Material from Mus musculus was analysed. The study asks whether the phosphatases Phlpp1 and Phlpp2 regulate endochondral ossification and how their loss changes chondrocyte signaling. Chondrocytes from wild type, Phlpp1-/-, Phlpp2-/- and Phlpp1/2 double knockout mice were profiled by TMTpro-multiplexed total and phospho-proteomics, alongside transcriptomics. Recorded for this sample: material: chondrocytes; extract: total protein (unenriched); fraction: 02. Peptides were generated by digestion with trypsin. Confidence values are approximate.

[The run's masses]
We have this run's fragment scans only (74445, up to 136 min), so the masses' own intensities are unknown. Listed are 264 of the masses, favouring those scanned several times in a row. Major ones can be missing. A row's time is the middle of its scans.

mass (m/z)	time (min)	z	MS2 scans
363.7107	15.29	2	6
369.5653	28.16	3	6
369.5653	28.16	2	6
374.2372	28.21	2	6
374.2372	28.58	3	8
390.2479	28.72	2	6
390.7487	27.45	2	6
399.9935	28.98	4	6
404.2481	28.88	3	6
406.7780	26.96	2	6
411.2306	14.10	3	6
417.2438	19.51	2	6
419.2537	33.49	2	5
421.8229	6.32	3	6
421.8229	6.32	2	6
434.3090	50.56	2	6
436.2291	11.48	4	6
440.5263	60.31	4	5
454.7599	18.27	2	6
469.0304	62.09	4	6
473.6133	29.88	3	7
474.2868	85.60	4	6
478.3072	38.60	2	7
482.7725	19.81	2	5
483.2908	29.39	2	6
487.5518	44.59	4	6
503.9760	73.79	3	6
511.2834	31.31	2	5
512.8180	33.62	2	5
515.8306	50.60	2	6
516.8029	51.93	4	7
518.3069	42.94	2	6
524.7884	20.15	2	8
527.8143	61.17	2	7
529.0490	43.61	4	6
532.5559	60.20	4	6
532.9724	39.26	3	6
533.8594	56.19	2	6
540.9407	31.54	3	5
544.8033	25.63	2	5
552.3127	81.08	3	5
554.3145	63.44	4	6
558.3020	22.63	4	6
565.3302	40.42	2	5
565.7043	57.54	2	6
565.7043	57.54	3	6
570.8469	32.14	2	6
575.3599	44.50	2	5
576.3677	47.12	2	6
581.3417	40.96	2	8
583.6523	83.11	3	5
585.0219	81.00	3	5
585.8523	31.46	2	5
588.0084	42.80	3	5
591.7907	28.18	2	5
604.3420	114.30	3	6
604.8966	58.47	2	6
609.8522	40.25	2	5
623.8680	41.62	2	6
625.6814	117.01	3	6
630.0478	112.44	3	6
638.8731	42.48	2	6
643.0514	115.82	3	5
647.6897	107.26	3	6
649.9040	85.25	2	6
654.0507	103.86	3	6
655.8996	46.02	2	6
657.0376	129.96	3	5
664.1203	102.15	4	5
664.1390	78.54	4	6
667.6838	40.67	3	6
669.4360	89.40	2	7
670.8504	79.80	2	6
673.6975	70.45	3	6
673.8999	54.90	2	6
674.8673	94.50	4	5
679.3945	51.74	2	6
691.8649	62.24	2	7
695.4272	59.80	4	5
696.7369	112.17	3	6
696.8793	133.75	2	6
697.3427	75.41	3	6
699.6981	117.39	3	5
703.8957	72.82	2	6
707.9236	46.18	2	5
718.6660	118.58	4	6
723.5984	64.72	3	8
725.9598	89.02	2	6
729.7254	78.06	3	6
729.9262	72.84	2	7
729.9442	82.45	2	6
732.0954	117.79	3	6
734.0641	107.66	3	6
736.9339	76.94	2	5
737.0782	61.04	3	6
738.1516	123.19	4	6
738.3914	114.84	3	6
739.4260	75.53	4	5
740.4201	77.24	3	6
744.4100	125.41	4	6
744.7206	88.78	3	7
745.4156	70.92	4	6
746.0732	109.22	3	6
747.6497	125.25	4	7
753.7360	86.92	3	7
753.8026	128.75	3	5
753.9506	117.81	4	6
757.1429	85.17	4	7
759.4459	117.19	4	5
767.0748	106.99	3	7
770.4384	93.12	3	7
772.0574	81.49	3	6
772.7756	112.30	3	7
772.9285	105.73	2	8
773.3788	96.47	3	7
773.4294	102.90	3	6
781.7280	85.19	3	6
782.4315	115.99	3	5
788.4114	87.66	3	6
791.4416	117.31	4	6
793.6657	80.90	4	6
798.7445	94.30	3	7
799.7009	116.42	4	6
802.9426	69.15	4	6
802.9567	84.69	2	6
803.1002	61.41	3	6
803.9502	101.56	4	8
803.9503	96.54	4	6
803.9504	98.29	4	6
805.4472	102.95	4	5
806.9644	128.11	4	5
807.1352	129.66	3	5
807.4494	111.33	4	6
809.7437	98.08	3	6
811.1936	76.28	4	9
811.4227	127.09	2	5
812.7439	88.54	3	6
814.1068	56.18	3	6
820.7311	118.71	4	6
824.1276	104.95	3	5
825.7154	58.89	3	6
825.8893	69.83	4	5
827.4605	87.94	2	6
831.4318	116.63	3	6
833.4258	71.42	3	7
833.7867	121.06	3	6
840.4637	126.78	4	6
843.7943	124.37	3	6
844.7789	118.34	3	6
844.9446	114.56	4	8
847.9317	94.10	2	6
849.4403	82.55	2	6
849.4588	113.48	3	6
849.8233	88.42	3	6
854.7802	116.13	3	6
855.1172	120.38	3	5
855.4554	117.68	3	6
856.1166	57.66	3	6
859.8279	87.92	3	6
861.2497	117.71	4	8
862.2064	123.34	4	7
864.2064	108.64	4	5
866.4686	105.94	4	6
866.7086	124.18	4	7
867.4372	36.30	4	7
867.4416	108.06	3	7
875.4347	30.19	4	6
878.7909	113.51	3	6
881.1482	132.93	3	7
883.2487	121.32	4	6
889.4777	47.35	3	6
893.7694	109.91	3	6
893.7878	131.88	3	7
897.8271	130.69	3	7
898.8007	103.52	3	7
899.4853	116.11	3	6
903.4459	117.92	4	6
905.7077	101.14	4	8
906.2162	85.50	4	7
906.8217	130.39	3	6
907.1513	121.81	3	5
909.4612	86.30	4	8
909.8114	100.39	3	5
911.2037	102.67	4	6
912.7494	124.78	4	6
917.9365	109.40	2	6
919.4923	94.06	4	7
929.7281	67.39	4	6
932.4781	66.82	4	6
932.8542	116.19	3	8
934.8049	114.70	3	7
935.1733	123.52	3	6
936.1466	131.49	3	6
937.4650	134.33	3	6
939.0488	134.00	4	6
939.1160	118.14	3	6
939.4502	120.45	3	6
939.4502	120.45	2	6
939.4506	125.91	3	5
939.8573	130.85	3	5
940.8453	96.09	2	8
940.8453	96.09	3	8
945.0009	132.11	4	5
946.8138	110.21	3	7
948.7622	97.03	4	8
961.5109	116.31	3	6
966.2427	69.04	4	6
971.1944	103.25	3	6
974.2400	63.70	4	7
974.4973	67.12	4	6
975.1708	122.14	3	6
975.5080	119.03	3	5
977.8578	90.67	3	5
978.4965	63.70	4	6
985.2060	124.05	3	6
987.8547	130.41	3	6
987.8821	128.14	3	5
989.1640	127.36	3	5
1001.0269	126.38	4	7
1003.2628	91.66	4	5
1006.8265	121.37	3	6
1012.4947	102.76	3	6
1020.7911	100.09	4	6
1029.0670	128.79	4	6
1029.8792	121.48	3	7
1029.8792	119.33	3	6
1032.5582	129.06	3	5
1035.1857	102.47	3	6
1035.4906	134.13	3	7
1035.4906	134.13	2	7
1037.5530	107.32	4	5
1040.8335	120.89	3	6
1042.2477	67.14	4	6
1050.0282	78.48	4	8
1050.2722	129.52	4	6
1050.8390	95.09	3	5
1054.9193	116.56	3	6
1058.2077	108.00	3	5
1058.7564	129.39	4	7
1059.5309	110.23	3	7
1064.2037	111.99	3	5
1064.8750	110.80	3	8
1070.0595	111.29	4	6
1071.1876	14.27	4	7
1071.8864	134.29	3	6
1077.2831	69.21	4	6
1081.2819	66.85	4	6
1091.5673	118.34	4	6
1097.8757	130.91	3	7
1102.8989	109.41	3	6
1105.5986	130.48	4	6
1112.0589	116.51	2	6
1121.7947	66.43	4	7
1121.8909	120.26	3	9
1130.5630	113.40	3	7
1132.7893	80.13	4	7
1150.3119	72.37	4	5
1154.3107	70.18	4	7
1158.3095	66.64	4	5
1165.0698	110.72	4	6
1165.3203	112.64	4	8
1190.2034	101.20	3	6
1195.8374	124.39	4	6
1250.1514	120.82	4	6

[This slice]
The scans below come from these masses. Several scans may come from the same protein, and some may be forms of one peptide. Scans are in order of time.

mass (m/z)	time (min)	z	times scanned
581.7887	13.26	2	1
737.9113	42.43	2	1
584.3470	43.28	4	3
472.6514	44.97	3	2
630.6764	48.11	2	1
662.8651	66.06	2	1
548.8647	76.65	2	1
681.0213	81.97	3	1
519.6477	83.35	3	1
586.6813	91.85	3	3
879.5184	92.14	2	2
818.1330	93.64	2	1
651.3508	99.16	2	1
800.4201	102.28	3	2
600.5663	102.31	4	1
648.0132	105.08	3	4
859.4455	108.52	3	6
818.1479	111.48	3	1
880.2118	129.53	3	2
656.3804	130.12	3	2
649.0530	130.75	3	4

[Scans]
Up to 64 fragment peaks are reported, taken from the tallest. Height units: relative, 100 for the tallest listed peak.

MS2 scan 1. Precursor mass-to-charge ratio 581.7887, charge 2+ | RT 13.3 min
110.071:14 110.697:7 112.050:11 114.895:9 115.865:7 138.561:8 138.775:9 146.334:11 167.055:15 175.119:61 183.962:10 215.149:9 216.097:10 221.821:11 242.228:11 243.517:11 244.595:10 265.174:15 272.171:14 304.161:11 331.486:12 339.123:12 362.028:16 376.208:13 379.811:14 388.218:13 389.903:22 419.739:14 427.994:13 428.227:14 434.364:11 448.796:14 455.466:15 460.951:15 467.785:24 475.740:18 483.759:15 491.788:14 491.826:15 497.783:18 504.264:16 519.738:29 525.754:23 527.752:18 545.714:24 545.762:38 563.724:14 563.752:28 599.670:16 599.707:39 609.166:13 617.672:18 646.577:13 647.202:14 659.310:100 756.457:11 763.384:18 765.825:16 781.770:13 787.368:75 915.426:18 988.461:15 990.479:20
Plausible peptides: no peptide assigned

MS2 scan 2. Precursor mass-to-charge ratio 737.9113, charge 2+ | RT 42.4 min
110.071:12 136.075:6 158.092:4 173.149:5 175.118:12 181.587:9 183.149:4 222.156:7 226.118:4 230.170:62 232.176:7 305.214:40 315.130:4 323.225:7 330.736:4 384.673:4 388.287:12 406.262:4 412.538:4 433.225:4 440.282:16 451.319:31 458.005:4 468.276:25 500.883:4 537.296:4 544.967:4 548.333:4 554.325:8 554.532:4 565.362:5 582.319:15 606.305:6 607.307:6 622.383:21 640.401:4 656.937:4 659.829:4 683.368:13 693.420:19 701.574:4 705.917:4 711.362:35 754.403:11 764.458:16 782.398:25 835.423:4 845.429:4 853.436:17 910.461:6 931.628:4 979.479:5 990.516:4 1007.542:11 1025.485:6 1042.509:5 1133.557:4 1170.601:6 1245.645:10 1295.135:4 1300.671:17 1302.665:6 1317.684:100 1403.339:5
Plausible peptides: {"(+304.21)-YNEAAGNK(+304.21)": "very strong, 99%"}
Marked peaks: 136.08 is Y immonium; 305.21 is cleaved tag; 315.13 is internal-NEA; 440.28 is a1+; 451.32 is y1+; 468.28 is b1+; 548.33 is y2-NH3+; 554.33 is a2+; 565.36 is y2+; 582.32 is b2+; 622.38 is y3+; 683.37 is a3+; 693.42 is y4+; 711.36 is b3+; 754.40 is a4+; 764.46 is y5+; 782.40 is b4+; 835.42 is b5-H2O+; 853.44 is b5+; 910.46 is b6+; 990.52 is y7-NH3+; 1007.54 is y7+

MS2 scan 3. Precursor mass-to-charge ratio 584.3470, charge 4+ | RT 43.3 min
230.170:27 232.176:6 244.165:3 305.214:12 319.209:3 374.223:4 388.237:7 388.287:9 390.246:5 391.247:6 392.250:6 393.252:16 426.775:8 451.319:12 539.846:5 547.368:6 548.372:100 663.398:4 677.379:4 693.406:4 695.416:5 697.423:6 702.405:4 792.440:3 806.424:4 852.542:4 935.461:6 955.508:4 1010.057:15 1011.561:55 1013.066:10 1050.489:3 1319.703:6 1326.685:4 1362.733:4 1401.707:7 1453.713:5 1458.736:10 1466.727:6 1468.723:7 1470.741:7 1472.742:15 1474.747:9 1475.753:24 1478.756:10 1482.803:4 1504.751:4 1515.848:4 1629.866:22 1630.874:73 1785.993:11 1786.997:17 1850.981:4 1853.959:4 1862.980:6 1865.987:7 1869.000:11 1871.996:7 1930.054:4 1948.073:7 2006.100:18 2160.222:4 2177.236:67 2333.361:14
Plausible peptides: {"(+304.21)-K(+304.21)DEEK(+304.21)EDPK(+304.21)": "very strong, 99%"}
Marked peaks: 305.21 is cleaved tag; 426.78 is b2++; 451.32 is y1+; 548.37 is y2+; 663.40 is y3+; 792.44 is y4+; 852.54 is b2+; 1787.00 is b7+

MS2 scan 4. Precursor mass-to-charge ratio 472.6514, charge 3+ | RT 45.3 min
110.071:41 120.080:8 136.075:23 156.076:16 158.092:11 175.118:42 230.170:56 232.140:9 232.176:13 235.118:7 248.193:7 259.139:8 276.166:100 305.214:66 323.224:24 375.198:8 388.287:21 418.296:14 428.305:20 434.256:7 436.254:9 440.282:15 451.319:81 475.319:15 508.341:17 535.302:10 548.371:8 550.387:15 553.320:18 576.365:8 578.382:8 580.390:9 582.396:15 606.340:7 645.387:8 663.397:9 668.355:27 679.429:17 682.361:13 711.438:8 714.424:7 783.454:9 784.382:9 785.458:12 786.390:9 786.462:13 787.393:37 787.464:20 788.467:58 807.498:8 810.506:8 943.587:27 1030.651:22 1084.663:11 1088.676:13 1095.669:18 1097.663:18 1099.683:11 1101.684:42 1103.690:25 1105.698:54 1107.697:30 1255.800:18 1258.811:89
Plausible peptides: not identified

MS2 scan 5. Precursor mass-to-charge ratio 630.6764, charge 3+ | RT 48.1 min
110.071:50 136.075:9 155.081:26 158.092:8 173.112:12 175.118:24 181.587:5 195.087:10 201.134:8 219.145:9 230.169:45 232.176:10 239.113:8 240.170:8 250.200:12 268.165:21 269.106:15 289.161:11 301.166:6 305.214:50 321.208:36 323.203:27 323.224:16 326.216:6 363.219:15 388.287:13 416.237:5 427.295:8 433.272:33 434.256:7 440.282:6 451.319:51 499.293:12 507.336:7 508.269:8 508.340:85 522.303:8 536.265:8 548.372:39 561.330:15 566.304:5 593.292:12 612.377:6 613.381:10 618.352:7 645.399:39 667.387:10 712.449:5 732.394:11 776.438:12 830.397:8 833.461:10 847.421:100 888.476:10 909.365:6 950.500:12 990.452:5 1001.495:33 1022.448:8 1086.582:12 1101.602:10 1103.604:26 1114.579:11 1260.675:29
Plausible peptides: {"(+304.21)-QQGGGDPGLMHGK(+304.21)": "very strong, 99%"}
Marked peaks: 110.07 is H immonium; 155.08 is internal-PG; 195.09 is internal-HG; 268.17 is internal-PGL; 269.11 is internal-MH; 305.21 is cleaved tag; 323.20 is y3++; 433.27 is b1+; 451.32 is y1+; 508.34 is y2+; 522.30 is y7++; 536.27 is internal-PGLMH; 561.33 is b2+; 618.35 is b3+; 645.40 is y3+; 732.39 is b5+; 776.44 is y4+; 830.40 is b6-NH3+; 847.42 is b6+; 1001.50 is b8+; 1086.58 is a9+; 1114.58 is b9+

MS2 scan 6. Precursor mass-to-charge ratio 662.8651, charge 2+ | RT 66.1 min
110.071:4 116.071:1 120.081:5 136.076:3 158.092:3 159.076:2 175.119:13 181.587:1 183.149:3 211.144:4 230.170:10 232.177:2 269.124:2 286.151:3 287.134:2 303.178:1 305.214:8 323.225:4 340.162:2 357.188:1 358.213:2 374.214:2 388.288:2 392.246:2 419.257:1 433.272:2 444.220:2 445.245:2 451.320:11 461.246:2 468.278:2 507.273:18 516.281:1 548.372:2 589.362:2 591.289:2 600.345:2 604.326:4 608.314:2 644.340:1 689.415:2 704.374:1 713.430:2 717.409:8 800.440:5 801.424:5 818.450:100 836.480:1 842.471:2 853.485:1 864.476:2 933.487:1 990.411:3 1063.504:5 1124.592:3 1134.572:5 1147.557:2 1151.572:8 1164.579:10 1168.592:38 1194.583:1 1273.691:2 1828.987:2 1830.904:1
Plausible peptides: {"(+304.21)-SDPLFSAQR": "very strong, 99%"}
Marked peaks: 120.08 is F immonium; 158.09 is y1-NH3+; 159.08 is internal-SA; 175.12 is y1+; 183.15 is internal-PL-CO; 211.14 is internal-PL; 269.12 is internal-SAQ-H2O; 286.15 is y2-NH3+; 287.13 is internal-SAQ; 303.18 is y2+; 305.21 is cleaved tag; 357.19 is y3-NH3+; 358.21 is internal-PLF; 374.21 is y3+; 392.25 is b1+; 444.22 is y4-NH3+; 445.25 is internal-PLFS; 461.25 is y4+; 507.27 is b2+; 516.28 is internal-PLFSA; 591.29 is y5-NH3+; 604.33 is b3+; 608.31 is y5+; 644.34 is internal-PLFSAQ; 689.42 is a4+; 704.37 is y6-NH3+; 717.41 is b4+; 800.44 is y7-H2O+; 801.42 is y7-NH3+; 818.45 is y7+; 836.48 is a5+; 864.48 is b5+; 933.49 is y8+

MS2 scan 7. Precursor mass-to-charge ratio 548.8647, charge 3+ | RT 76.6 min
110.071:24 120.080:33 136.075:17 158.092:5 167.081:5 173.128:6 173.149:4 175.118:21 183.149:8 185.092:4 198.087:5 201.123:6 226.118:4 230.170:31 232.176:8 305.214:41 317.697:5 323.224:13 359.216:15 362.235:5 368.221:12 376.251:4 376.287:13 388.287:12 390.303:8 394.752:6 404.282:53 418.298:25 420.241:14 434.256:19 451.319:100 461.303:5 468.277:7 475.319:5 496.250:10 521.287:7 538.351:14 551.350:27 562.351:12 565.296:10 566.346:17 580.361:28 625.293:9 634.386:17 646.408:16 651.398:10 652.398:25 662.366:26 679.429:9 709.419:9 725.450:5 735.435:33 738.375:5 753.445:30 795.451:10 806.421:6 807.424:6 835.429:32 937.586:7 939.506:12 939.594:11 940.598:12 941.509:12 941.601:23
Plausible peptides: no peptide assigned

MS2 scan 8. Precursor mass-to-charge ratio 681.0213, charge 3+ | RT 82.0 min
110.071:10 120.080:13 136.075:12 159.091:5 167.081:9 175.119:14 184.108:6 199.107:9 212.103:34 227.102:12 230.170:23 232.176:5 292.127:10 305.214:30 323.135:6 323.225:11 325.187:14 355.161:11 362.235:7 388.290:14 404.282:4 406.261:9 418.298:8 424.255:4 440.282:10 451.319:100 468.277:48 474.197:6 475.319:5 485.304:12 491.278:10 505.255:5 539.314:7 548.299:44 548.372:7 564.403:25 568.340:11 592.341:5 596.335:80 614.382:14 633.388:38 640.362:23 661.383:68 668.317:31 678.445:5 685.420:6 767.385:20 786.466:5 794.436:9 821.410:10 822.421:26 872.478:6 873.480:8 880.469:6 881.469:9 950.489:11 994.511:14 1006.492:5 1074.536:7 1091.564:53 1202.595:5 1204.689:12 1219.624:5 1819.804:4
Plausible peptides: {"(+304.21)-YQPEQPNLVYQMAR": "very strong, 99%"}
Marked peaks: 136.08 is Y immonium; 175.12 is y1+; 305.21 is cleaved tag; 325.19 is internal-PNL; 355.16 is internal-QPE; 424.26 is internal-PNLV; 440.28 is a1+; 468.28 is b1+; 505.26 is y4+; 568.34 is a2+; 596.34 is b2+; 668.32 is y5+; 767.39 is y6+; 880.47 is y7+; 950.49 is b5+; 994.51 is y8+; 1074.54 is y9-NH3+; 1091.56 is y9+; 1202.60 is y10-NH3+; 1219.62 is y10+
Probable co-eluting peptide: (+304.21)-GEGLPNFDNNNIK(+304.21) (3+), giving 451.32 is y1+; 491.28 is b2+; 548.30 is b3+; 564.40 is y2+; 661.38 is b4+; 678.45 is y3+; 872.48 is b6+

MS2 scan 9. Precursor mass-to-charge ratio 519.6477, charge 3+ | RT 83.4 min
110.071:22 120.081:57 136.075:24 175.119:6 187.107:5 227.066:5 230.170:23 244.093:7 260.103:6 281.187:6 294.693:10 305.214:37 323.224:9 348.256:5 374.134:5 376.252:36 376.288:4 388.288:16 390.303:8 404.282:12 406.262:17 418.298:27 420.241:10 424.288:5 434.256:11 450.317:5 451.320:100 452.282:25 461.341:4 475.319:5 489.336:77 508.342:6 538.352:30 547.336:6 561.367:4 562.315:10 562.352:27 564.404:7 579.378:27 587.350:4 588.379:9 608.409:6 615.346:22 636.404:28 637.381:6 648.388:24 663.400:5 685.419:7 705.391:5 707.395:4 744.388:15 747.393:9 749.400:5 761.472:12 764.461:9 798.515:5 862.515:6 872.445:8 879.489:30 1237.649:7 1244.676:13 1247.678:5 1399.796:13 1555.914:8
Plausible peptides: {"(+304.21)-ALFQDVQK(+304.21)": "strong, 90%", "(+304.21)-ELFQGVQK(+304.21)": "very weak, 5%"}
The evidence is split between these peptides.
Marked peaks (best match): 120.08 is F immonium; 244.09 is internal-QD; 305.21 is cleaved tag; 348.26 is a1+; 376.25 is b1+; 451.32 is y1+; 461.34 is a2+; 489.34 is b2+; 561.37 is y2-H2O+; 562.35 is y2-NH3+; 579.38 is y2+; 608.41 is a3+; 636.40 is b3+; 764.46 is b4+; 879.49 is b5+

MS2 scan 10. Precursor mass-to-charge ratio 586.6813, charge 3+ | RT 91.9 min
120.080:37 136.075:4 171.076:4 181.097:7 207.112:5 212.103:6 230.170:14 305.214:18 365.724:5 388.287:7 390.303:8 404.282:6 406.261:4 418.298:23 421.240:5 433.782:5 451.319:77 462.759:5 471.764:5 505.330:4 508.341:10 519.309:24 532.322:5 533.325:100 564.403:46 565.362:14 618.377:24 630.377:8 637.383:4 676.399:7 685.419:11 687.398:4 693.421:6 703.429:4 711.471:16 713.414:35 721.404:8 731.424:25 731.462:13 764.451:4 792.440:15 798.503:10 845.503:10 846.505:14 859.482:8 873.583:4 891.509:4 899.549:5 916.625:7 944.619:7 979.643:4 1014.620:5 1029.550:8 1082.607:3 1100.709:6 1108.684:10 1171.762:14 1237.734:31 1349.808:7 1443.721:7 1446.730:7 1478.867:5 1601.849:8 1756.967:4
Plausible peptides: {"(+304.21)-LDPTQTSFLK(+304.21)": "very strong, 99%"}
Marked peaks: 120.08 is F immonium; 305.21 is cleaved tag; 390.30 is a1+; 418.30 is b1+; 451.32 is y1+; 505.33 is a2+; 533.33 is b2+; 564.40 is y2+; 630.38 is b3+; 703.43 is a4+; 711.47 is y3+; 713.41 is b4-H2O+; 731.42 is b4+; 798.50 is y4+; 859.48 is b5+; 899.55 is y5+; 1029.55 is b7-H2O+

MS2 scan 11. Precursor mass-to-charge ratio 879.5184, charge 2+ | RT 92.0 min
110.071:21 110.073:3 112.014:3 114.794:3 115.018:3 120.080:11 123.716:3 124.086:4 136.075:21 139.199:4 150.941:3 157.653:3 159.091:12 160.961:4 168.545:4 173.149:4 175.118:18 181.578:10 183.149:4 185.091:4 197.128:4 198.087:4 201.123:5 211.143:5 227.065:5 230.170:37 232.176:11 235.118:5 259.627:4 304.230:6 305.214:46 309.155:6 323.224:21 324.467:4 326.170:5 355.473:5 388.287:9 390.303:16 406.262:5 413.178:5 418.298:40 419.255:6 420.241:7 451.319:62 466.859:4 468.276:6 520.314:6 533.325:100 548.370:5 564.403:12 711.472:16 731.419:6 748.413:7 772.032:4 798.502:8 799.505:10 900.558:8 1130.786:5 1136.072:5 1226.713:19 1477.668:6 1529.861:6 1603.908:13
Same neutral mass as scan 10, in a different charge state and at about the same time. The peaks in common include scan 10's b1+, b2+, b4+, y1+, y2+, y3+ and y4+.
Plausible peptides: {"(+304.21)-LDPTQTSFLK(+304.21)": "very strong, 99%"}
Marked peaks: 120.08 is F immonium; 305.21 is cleaved tag; 390.30 is a1+; 418.30 is b1+; 451.32 is y1+; 533.33 is b2+; 564.40 is y2+; 711.47 is y3+; 731.42 is b4+; 798.50 is y4+

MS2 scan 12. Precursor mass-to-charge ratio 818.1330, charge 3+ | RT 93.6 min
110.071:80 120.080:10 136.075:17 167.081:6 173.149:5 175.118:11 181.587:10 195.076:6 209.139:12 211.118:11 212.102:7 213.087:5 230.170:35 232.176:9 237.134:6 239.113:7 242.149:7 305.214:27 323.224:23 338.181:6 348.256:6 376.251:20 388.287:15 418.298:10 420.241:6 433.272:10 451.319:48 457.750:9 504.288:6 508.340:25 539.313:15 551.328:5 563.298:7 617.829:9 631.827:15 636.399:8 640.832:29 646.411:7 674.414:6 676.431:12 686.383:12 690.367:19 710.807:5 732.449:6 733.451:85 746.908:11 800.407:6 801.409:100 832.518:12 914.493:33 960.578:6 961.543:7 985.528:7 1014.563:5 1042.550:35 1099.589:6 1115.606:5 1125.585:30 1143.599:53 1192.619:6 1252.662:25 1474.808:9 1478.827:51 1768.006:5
Plausible peptides: {"(+304.21)-AYFDLQTHVIQVPQGK(+304.21)": "very strong, 99%"}
Marked peaks: 110.07 is H immonium; 120.08 is F immonium; 136.08 is Y immonium; 209.14 is internal-HV-CO; 211.12 is internal-TH-CO; 237.13 is internal-HV; 239.11 is internal-TH; 242.15 is internal-LQ; 305.21 is cleaved tag; 338.18 is internal-THV; 348.26 is a1+; 376.25 is b1+; 451.32 is y1+; 508.34 is y2+; 539.31 is b2+; 631.83 is b8-H2O++; 636.40 is y3+; 640.83 is b8++; 686.38 is b3+; 690.37 is b9++; 733.45 is y4+; 746.91 is b10++; 801.41 is b4+; 832.52 is y5+; 914.49 is b5+; 960.58 is y6+; 1014.56 is a6+; 1042.55 is b6+; 1115.61 is a7+; 1125.59 is b7-H2O+; 1143.60 is b7+; 1474.81 is b10-H2O+

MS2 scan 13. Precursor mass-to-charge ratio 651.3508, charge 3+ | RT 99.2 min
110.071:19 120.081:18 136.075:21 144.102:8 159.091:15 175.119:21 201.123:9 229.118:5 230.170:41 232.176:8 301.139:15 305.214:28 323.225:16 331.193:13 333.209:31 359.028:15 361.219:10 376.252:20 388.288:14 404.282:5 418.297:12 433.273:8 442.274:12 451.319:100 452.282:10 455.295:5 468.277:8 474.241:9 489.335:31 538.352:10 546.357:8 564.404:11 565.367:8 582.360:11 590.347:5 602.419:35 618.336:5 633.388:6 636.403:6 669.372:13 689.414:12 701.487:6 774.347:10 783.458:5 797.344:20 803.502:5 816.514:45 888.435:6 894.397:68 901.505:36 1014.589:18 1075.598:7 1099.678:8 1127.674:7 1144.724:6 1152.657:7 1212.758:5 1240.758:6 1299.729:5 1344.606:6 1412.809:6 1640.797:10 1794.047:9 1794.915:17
Plausible peptides: {"(+304.21)-AILVDLEPGTM(+31.99)DSVR": "strong, 85%", "something unlisted": "very weak, 15%"}
Marked peaks: 175.12 is y1+; 305.21 is cleaved tag; 361.22 is y3+; 376.25 is b1+; 489.34 is b2+; 602.42 is b3+; 701.49 is b4+; 797.34 is y7+; 816.51 is b5+; 894.40 is y8+

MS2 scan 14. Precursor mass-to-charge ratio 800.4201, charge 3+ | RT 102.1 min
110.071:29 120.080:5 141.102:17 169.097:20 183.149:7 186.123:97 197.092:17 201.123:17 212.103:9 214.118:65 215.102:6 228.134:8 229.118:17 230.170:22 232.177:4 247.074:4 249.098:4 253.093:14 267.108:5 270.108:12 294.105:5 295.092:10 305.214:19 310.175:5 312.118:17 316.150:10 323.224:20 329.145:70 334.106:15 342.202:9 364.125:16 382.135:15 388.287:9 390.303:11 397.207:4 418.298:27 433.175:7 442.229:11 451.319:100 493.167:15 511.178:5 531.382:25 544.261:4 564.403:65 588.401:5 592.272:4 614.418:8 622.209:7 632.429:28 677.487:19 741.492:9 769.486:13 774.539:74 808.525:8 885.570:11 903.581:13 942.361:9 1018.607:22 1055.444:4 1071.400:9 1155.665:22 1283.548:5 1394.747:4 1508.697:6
Plausible peptides: {"NVDLLSDMVQEHDEPILK(+304.21)": "very strong, 99%"}
Marked peaks: 110.07 is H immonium; 186.12 is a2+; 197.09 is b2-NH3+; 201.12 is internal-LS; 214.12 is b2+; 215.10 is internal-VD; 228.13 is internal-VQ; 229.12 is internal-DL; 247.07 is internal-DM; 249.10 is internal-EH-H2O; 253.09 is internal-HD; 267.11 is internal-EH; 305.21 is cleaved tag; 312.12 is b3-NH3+; 316.15 is internal-LSD; 329.15 is b3+; 334.11 is internal-SDM; 342.20 is internal-DLL; 364.13 is internal-EHD-H2O; 382.14 is internal-EHD; 433.18 is internal-SDMV; 442.23 is b4+; 451.32 is y1+; 511.18 is internal-EHDE; 564.40 is y2+; 677.49 is y3+; 774.54 is y4+; 885.57 is y5-H2O+; 903.58 is y5+; 1018.61 is y6+; 1155.67 is y7+; 1394.75 is y9-H2O+

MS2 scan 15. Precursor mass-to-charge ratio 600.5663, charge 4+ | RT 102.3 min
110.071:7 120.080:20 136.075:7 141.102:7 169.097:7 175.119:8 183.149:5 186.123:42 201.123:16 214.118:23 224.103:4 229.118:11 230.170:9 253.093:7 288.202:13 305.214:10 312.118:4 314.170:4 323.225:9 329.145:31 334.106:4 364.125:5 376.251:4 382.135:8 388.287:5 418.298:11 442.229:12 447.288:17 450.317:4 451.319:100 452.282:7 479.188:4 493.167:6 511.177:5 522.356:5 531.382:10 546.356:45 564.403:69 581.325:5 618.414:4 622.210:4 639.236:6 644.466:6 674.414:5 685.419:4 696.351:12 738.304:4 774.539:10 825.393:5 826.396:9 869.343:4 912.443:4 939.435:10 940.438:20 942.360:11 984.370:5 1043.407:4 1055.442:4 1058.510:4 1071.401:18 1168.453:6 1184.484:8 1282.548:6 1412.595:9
The same neutral mass as scan 14, in a different charge state and at about the same time. The peaks in common include scan 14's b2+, b3+, b4+, y1+, y2+ and y4+.
Plausible peptides: {"NVDLLSDMVQEHDEPILK(+304.21)": "strong, 90%"}
Marked peaks: 110.07 is H immonium; 186.12 is a2+; 214.12 is b2+; 305.21 is cleaved tag; 312.12 is b3-NH3+; 329.15 is b3+; 334.11 is internal-SDM; 364.13 is internal-EHD-H2O; 382.14 is internal-EHD; 442.23 is b4+; 451.32 is y1+; 479.19 is internal-HDEP; 511.18 is internal-EHDE; 564.40 is y2+; 774.54 is y4+

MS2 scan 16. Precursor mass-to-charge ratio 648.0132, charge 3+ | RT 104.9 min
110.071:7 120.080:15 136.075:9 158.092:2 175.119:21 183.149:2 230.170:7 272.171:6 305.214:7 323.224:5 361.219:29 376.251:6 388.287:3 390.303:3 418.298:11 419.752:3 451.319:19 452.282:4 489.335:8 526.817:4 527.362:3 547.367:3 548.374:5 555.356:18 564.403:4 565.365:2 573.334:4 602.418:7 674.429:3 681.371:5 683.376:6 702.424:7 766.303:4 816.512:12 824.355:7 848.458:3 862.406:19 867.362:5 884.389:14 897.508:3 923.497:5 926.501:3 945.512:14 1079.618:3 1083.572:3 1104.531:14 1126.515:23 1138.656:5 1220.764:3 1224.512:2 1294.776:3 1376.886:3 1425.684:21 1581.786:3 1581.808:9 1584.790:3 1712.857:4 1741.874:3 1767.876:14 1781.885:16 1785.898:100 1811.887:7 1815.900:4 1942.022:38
Compared with scan 13, the neutral mass is about 10.01 Da lighter. Recurring here: that scan's b1+, b2+, b3+, y1+ and y3+.
Plausible peptides: {"(+304.21)-AILVDLEPGTMDSVR with a sodium ion in place of a proton (+21.982 Da); the site is not settled": "strong, 90%"}
Marked peaks: 158.09 is y1-NH3+; 175.12 is y1+; 305.21 is cleaved tag; 361.22 is y3+; 376.25 is b1+; 489.34 is b2+; 602.42 is b3+; 862.41 is y8+; 1104.53 is y10+; 1224.51 is y11-NH3+; 1581.81 is b12+; 1942.02 is precursor+

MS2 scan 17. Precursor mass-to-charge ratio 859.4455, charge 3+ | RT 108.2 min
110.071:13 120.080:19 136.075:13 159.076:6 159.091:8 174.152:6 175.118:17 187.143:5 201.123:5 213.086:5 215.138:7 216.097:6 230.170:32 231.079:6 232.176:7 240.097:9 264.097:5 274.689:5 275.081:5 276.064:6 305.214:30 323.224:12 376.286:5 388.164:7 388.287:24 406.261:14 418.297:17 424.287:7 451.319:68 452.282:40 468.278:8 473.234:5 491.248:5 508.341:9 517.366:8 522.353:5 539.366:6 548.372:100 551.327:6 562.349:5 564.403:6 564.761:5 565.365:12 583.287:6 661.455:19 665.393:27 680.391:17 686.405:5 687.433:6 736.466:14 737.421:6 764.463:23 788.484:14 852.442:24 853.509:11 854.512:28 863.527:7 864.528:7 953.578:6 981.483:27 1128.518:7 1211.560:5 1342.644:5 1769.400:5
Plausible peptides: {"(+304.21)-FLDGDEM(+15.99)TLADC(+57.02)NLLPK(+304.21)": "very strong, 99%"}
Marked peaks: 120.08 is F immonium; 187.14 is internal-TL-CO; 215.14 is internal-TL; 274.69 is y2++; 275.08 is internal-C(+57.02)N; 276.06 is internal-DC(+57.02); 305.21 is cleaved tag; 388.16 is internal-C(+57.02)NL; 424.29 is a1+; 451.32 is y1+; 452.28 is b1+; 548.37 is y2+; 565.37 is b2+; 661.46 is y3+; 680.39 is b3+; 737.42 is b4+; 852.44 is b5+; 981.48 is b6+; 1128.52 is b7+; 1211.56 is b8-H2O+; 1342.64 is b9+
Probable co-eluting peptide: (+304.21)-FVNVVPTFGK(+304.21) (2+), giving 508.34 is y2+; 665.39 is b3+; 764.46 is b4+; 853.51 is y5+; 863.53 is b5+

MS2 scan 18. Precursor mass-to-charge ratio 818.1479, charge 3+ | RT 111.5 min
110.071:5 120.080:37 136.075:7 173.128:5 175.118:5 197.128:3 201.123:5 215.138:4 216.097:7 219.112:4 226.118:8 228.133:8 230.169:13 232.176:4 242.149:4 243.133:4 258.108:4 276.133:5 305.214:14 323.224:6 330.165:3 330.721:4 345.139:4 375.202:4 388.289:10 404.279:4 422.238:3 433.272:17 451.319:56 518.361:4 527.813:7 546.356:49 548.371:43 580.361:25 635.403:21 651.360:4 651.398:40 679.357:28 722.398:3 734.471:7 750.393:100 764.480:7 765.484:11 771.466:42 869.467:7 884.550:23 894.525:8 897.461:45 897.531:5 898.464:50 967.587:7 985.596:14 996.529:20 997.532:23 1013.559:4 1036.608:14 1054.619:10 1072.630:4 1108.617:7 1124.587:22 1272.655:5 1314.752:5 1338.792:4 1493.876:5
Plausible peptides: {"(+304.21)-QLPQLTSLELQYVSPK(+304.21)": "very strong, 99%"}
Marked peaks: 136.08 is Y immonium; 305.21 is cleaved tag; 330.17 is internal-SLE; 433.27 is b1+; 451.32 is y1+; 518.36 is a2+; 546.36 is b2+; 548.37 is y2+; 635.40 is y3+; 734.47 is y4+; 771.47 is b4+; 884.55 is b5+; 897.53 is y5+; 967.59 is b6-H2O+; 985.60 is b6+; 1054.62 is b7-H2O+; 1072.63 is b7+; 1314.75 is b9+
Probable co-eluting peptide: (+304.21)-STGEAFVQFASQEIAEK(+304.21) (3+), giving 580.36 is y2+; 651.40 is y3+; 679.36 is b4+; 750.39 is b5+; 764.48 is y4+; 897.46 is b6+; 996.53 is b7+; 1108.62 is y7+; 1124.59 is b8+

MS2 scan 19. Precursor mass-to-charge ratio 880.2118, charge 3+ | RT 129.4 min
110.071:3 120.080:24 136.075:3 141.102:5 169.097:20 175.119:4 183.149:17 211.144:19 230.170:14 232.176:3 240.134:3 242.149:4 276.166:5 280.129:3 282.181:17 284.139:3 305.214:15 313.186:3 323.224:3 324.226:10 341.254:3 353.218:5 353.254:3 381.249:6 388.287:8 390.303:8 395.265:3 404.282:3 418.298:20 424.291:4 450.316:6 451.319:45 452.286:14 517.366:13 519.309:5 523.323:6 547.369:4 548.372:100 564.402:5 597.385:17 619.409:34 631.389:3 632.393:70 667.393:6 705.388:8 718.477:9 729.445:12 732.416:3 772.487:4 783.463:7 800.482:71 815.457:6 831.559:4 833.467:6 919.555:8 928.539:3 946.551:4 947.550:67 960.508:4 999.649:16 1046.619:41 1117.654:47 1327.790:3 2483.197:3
Plausible peptides: {"(+304.21)-IVDPAFVAPLLQAPALVAPK(+304.21)": "very strong, 99%"}
Marked peaks: 120.08 is F immonium; 141.10 is internal-PA-CO; 169.10 is internal-PA; 183.15 is internal-PL-CO; 211.14 is internal-PL; 240.13 is internal-APA; 242.15 is internal-LQ; 282.18 is internal-APL; 305.21 is cleaved tag; 313.19 is internal-LQA; 324.23 is internal-PLL; 353.22 is internal-APAL; 381.25 is internal-VAPL; 390.30 is a1+; 395.27 is internal-APLL; 418.30 is b1+; 451.32 is y1+; 452.29 is internal-PLLQ; 517.37 is b2+; 523.32 is internal-PLLQA; 548.37 is y2+; 619.41 is y3+; 632.39 is b3+; 718.48 is y4+; 729.45 is b4+; 772.49 is a5+; 800.48 is b5+; 831.56 is y5+; 919.56 is a6+; 947.55 is b6+; 999.65 is y7+; 1046.62 is b7+; 1117.65 is b8+; 1327.79 is b10+

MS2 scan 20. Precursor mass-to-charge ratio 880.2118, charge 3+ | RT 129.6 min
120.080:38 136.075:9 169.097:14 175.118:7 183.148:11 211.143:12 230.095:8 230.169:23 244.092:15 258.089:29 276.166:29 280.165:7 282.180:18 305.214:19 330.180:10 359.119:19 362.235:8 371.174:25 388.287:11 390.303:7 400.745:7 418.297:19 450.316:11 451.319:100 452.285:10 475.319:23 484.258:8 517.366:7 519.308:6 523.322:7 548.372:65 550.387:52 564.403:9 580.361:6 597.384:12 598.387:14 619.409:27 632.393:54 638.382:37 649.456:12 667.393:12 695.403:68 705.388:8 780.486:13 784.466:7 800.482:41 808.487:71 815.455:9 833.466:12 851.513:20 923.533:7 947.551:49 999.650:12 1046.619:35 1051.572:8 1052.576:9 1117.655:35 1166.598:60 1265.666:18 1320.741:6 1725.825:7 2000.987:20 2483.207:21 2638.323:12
The same precursor as scan 19 and at about the same time. Recurring here: scan 19's b5+, b6+, b7+, b8+, y1+, y2+, y3+ and y7+.
Plausible peptides: {"(+304.21)-IVDPAFVAPLLQAPALVAPK(+304.21)": "very strong, 99%"}
Marked peaks: 120.08 is F immonium; 282.18 is internal-APL; 305.21 is cleaved tag; 390.30 is a1+; 418.30 is b1+; 451.32 is y1+; 452.29 is internal-PLLQ; 517.37 is b2+; 523.32 is internal-PLLQA; 548.37 is y2+; 619.41 is y3+; 632.39 is b3+; 800.48 is b5+; 947.55 is b6+; 999.65 is y7+; 1046.62 is b7+; 1117.66 is b8+
Probable co-eluting peptide: (+304.21)-GLYGINEDVFLSVPC(+57.02)ILGQNGISDVVK(+304.21) (4+), giving 475.32 is b2+; 550.39 is y2+; 638.38 is b3+; 649.46 is y3+; 695.40 is b4+; 808.49 is b5+; 851.51 is y5+; 1051.57 is b7+; 1166.60 is b8+; 1265.67 is b9+; 1320.74 is y10+

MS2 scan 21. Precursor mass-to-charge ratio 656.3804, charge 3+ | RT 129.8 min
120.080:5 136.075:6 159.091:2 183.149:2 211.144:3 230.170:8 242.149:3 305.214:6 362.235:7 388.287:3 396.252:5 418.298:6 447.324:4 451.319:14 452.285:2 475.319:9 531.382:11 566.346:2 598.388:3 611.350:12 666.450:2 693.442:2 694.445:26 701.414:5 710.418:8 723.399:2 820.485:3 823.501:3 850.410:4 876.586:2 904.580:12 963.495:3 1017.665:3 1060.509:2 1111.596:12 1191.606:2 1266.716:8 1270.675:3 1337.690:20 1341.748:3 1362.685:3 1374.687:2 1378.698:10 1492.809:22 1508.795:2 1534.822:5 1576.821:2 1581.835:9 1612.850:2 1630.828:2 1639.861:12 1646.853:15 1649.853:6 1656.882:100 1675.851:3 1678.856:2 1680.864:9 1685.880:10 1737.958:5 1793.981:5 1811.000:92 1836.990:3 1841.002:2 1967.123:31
Plausible peptides: no peptide assigned

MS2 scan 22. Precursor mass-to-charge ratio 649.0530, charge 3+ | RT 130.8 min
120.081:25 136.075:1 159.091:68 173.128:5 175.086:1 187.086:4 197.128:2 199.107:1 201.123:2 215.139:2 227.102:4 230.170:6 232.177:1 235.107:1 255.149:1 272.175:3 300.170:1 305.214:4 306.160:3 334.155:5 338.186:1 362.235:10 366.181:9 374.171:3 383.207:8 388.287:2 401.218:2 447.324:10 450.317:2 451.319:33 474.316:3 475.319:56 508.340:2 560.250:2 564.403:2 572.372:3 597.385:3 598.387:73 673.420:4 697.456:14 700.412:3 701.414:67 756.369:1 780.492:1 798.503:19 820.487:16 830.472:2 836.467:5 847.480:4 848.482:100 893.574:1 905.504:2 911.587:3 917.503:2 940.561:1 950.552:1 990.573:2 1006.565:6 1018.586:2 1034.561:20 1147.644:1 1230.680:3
Plausible peptides: {"(+304.21)-GIPEFWLTVFK(+304.21)": "very strong, 99%"}
Marked peaks: 120.08 is F immonium; 159.09 is W immonium; 173.13 is internal-TV-CO; 197.13 is internal-LT-H2O; 199.11 is internal-PE-CO; 201.12 is internal-TV; 215.14 is internal-LT; 227.10 is internal-PE; 272.18 is internal-WL-CO; 300.17 is internal-WL; 305.21 is cleaved tag; 306.16 is internal-FW-CO; 334.16 is internal-FW; 362.24 is b1+; 374.17 is internal-PEF; 383.21 is internal-WLT-H2O; 401.22 is internal-WLT; 447.32 is a2+; 451.32 is y1+; 475.32 is b2+; 560.25 is internal-PEFW; 572.37 is b3+; 598.39 is y2+; 673.42 is a4+; 697.46 is y3+; 701.41 is b4+; 780.49 is y4-H2O+; 798.50 is y4+; 820.49 is a5+; 830.47 is b5-H2O+; 848.48 is b5+; 893.57 is y5-H2O+; 911.59 is y5+; 1006.57 is a6+; 1034.56 is b6+; 1147.64 is b7+; 1230.68 is b8-H2O+

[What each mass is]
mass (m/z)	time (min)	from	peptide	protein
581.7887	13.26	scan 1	unknown	-
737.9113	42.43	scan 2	(+304.21)-YNEAAGNK(+304.21)	Tubb2a
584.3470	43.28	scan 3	(+304.21)-K(+304.21)DEEK(+304.21)EDPK(+304.21)	Nap1l1
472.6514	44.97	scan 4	unknown	-
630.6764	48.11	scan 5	(+304.21)-QQGGGDPGLMHGK(+304.21)	Rdh14
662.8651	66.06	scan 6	(+304.21)-SDPLFSAQR	Ash2l
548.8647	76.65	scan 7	unknown	-
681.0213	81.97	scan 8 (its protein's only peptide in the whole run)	(+304.21)-YQPEQPNLVYQMAR	Slc7a1 (rests on one peptide)
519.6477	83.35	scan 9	(+304.21)-ALFQDVQK(+304.21)	-
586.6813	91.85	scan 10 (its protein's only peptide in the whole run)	(+304.21)-LDPTQTSFLK(+304.21)	Ndrg2 (rests on one peptide)
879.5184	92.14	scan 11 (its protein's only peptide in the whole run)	(+304.21)-LDPTQTSFLK(+304.21)	Ndrg2 (rests on one peptide)
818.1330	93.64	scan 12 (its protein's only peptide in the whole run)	(+304.21)-AYFDLQTHVIQVPQGK(+304.21)	Phf10 (rests on one peptide)
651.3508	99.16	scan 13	(+304.21)-AILVDLEPGTM(+31.99)DSVR	Tubb2a (or a close relative)
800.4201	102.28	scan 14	NVDLLSDMVQEHDEPILK(+304.21)	Nap1l1
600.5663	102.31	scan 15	NVDLLSDMVQEHDEPILK(+304.21)	Nap1l1
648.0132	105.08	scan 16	(+304.21)-AILVDLEPGTMDSVR plus a sodium ion in place of a proton (+21.982 Da), site not determined	Tubb2a (or a close relative)
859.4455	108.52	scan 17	(+304.21)-FLDGDEM(+15.99)TLADC(+57.02)NLLPK(+304.21)	Clic4
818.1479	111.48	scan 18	(+304.21)-QLPQLTSLELQYVSPK(+304.21)	Mtor
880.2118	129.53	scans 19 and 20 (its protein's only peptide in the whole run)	(+304.21)-IVDPAFVAPLLQAPALVAPK(+304.21)	Cyp4f16 (rests on one peptide)
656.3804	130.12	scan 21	unknown	-
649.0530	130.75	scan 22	(+304.21)-GIPEFWLTVFK(+304.21)	Nap1l1

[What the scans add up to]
- Scans 2, 13 and 16: 2 peptides of Tubulin beta-2A chain (Tubb2a, Q7TMM9). These scans cover residues 51-58 and 63-77 of its 445 residues. 1 of the peptides could also come from a close relative.
- Scans 3, 14, 15 and 22: 3 peptides of Nucleosome assembly protein 1-like 1 (Nap1l1, P28656). These scans cover residues 157-194 of its 391 residues.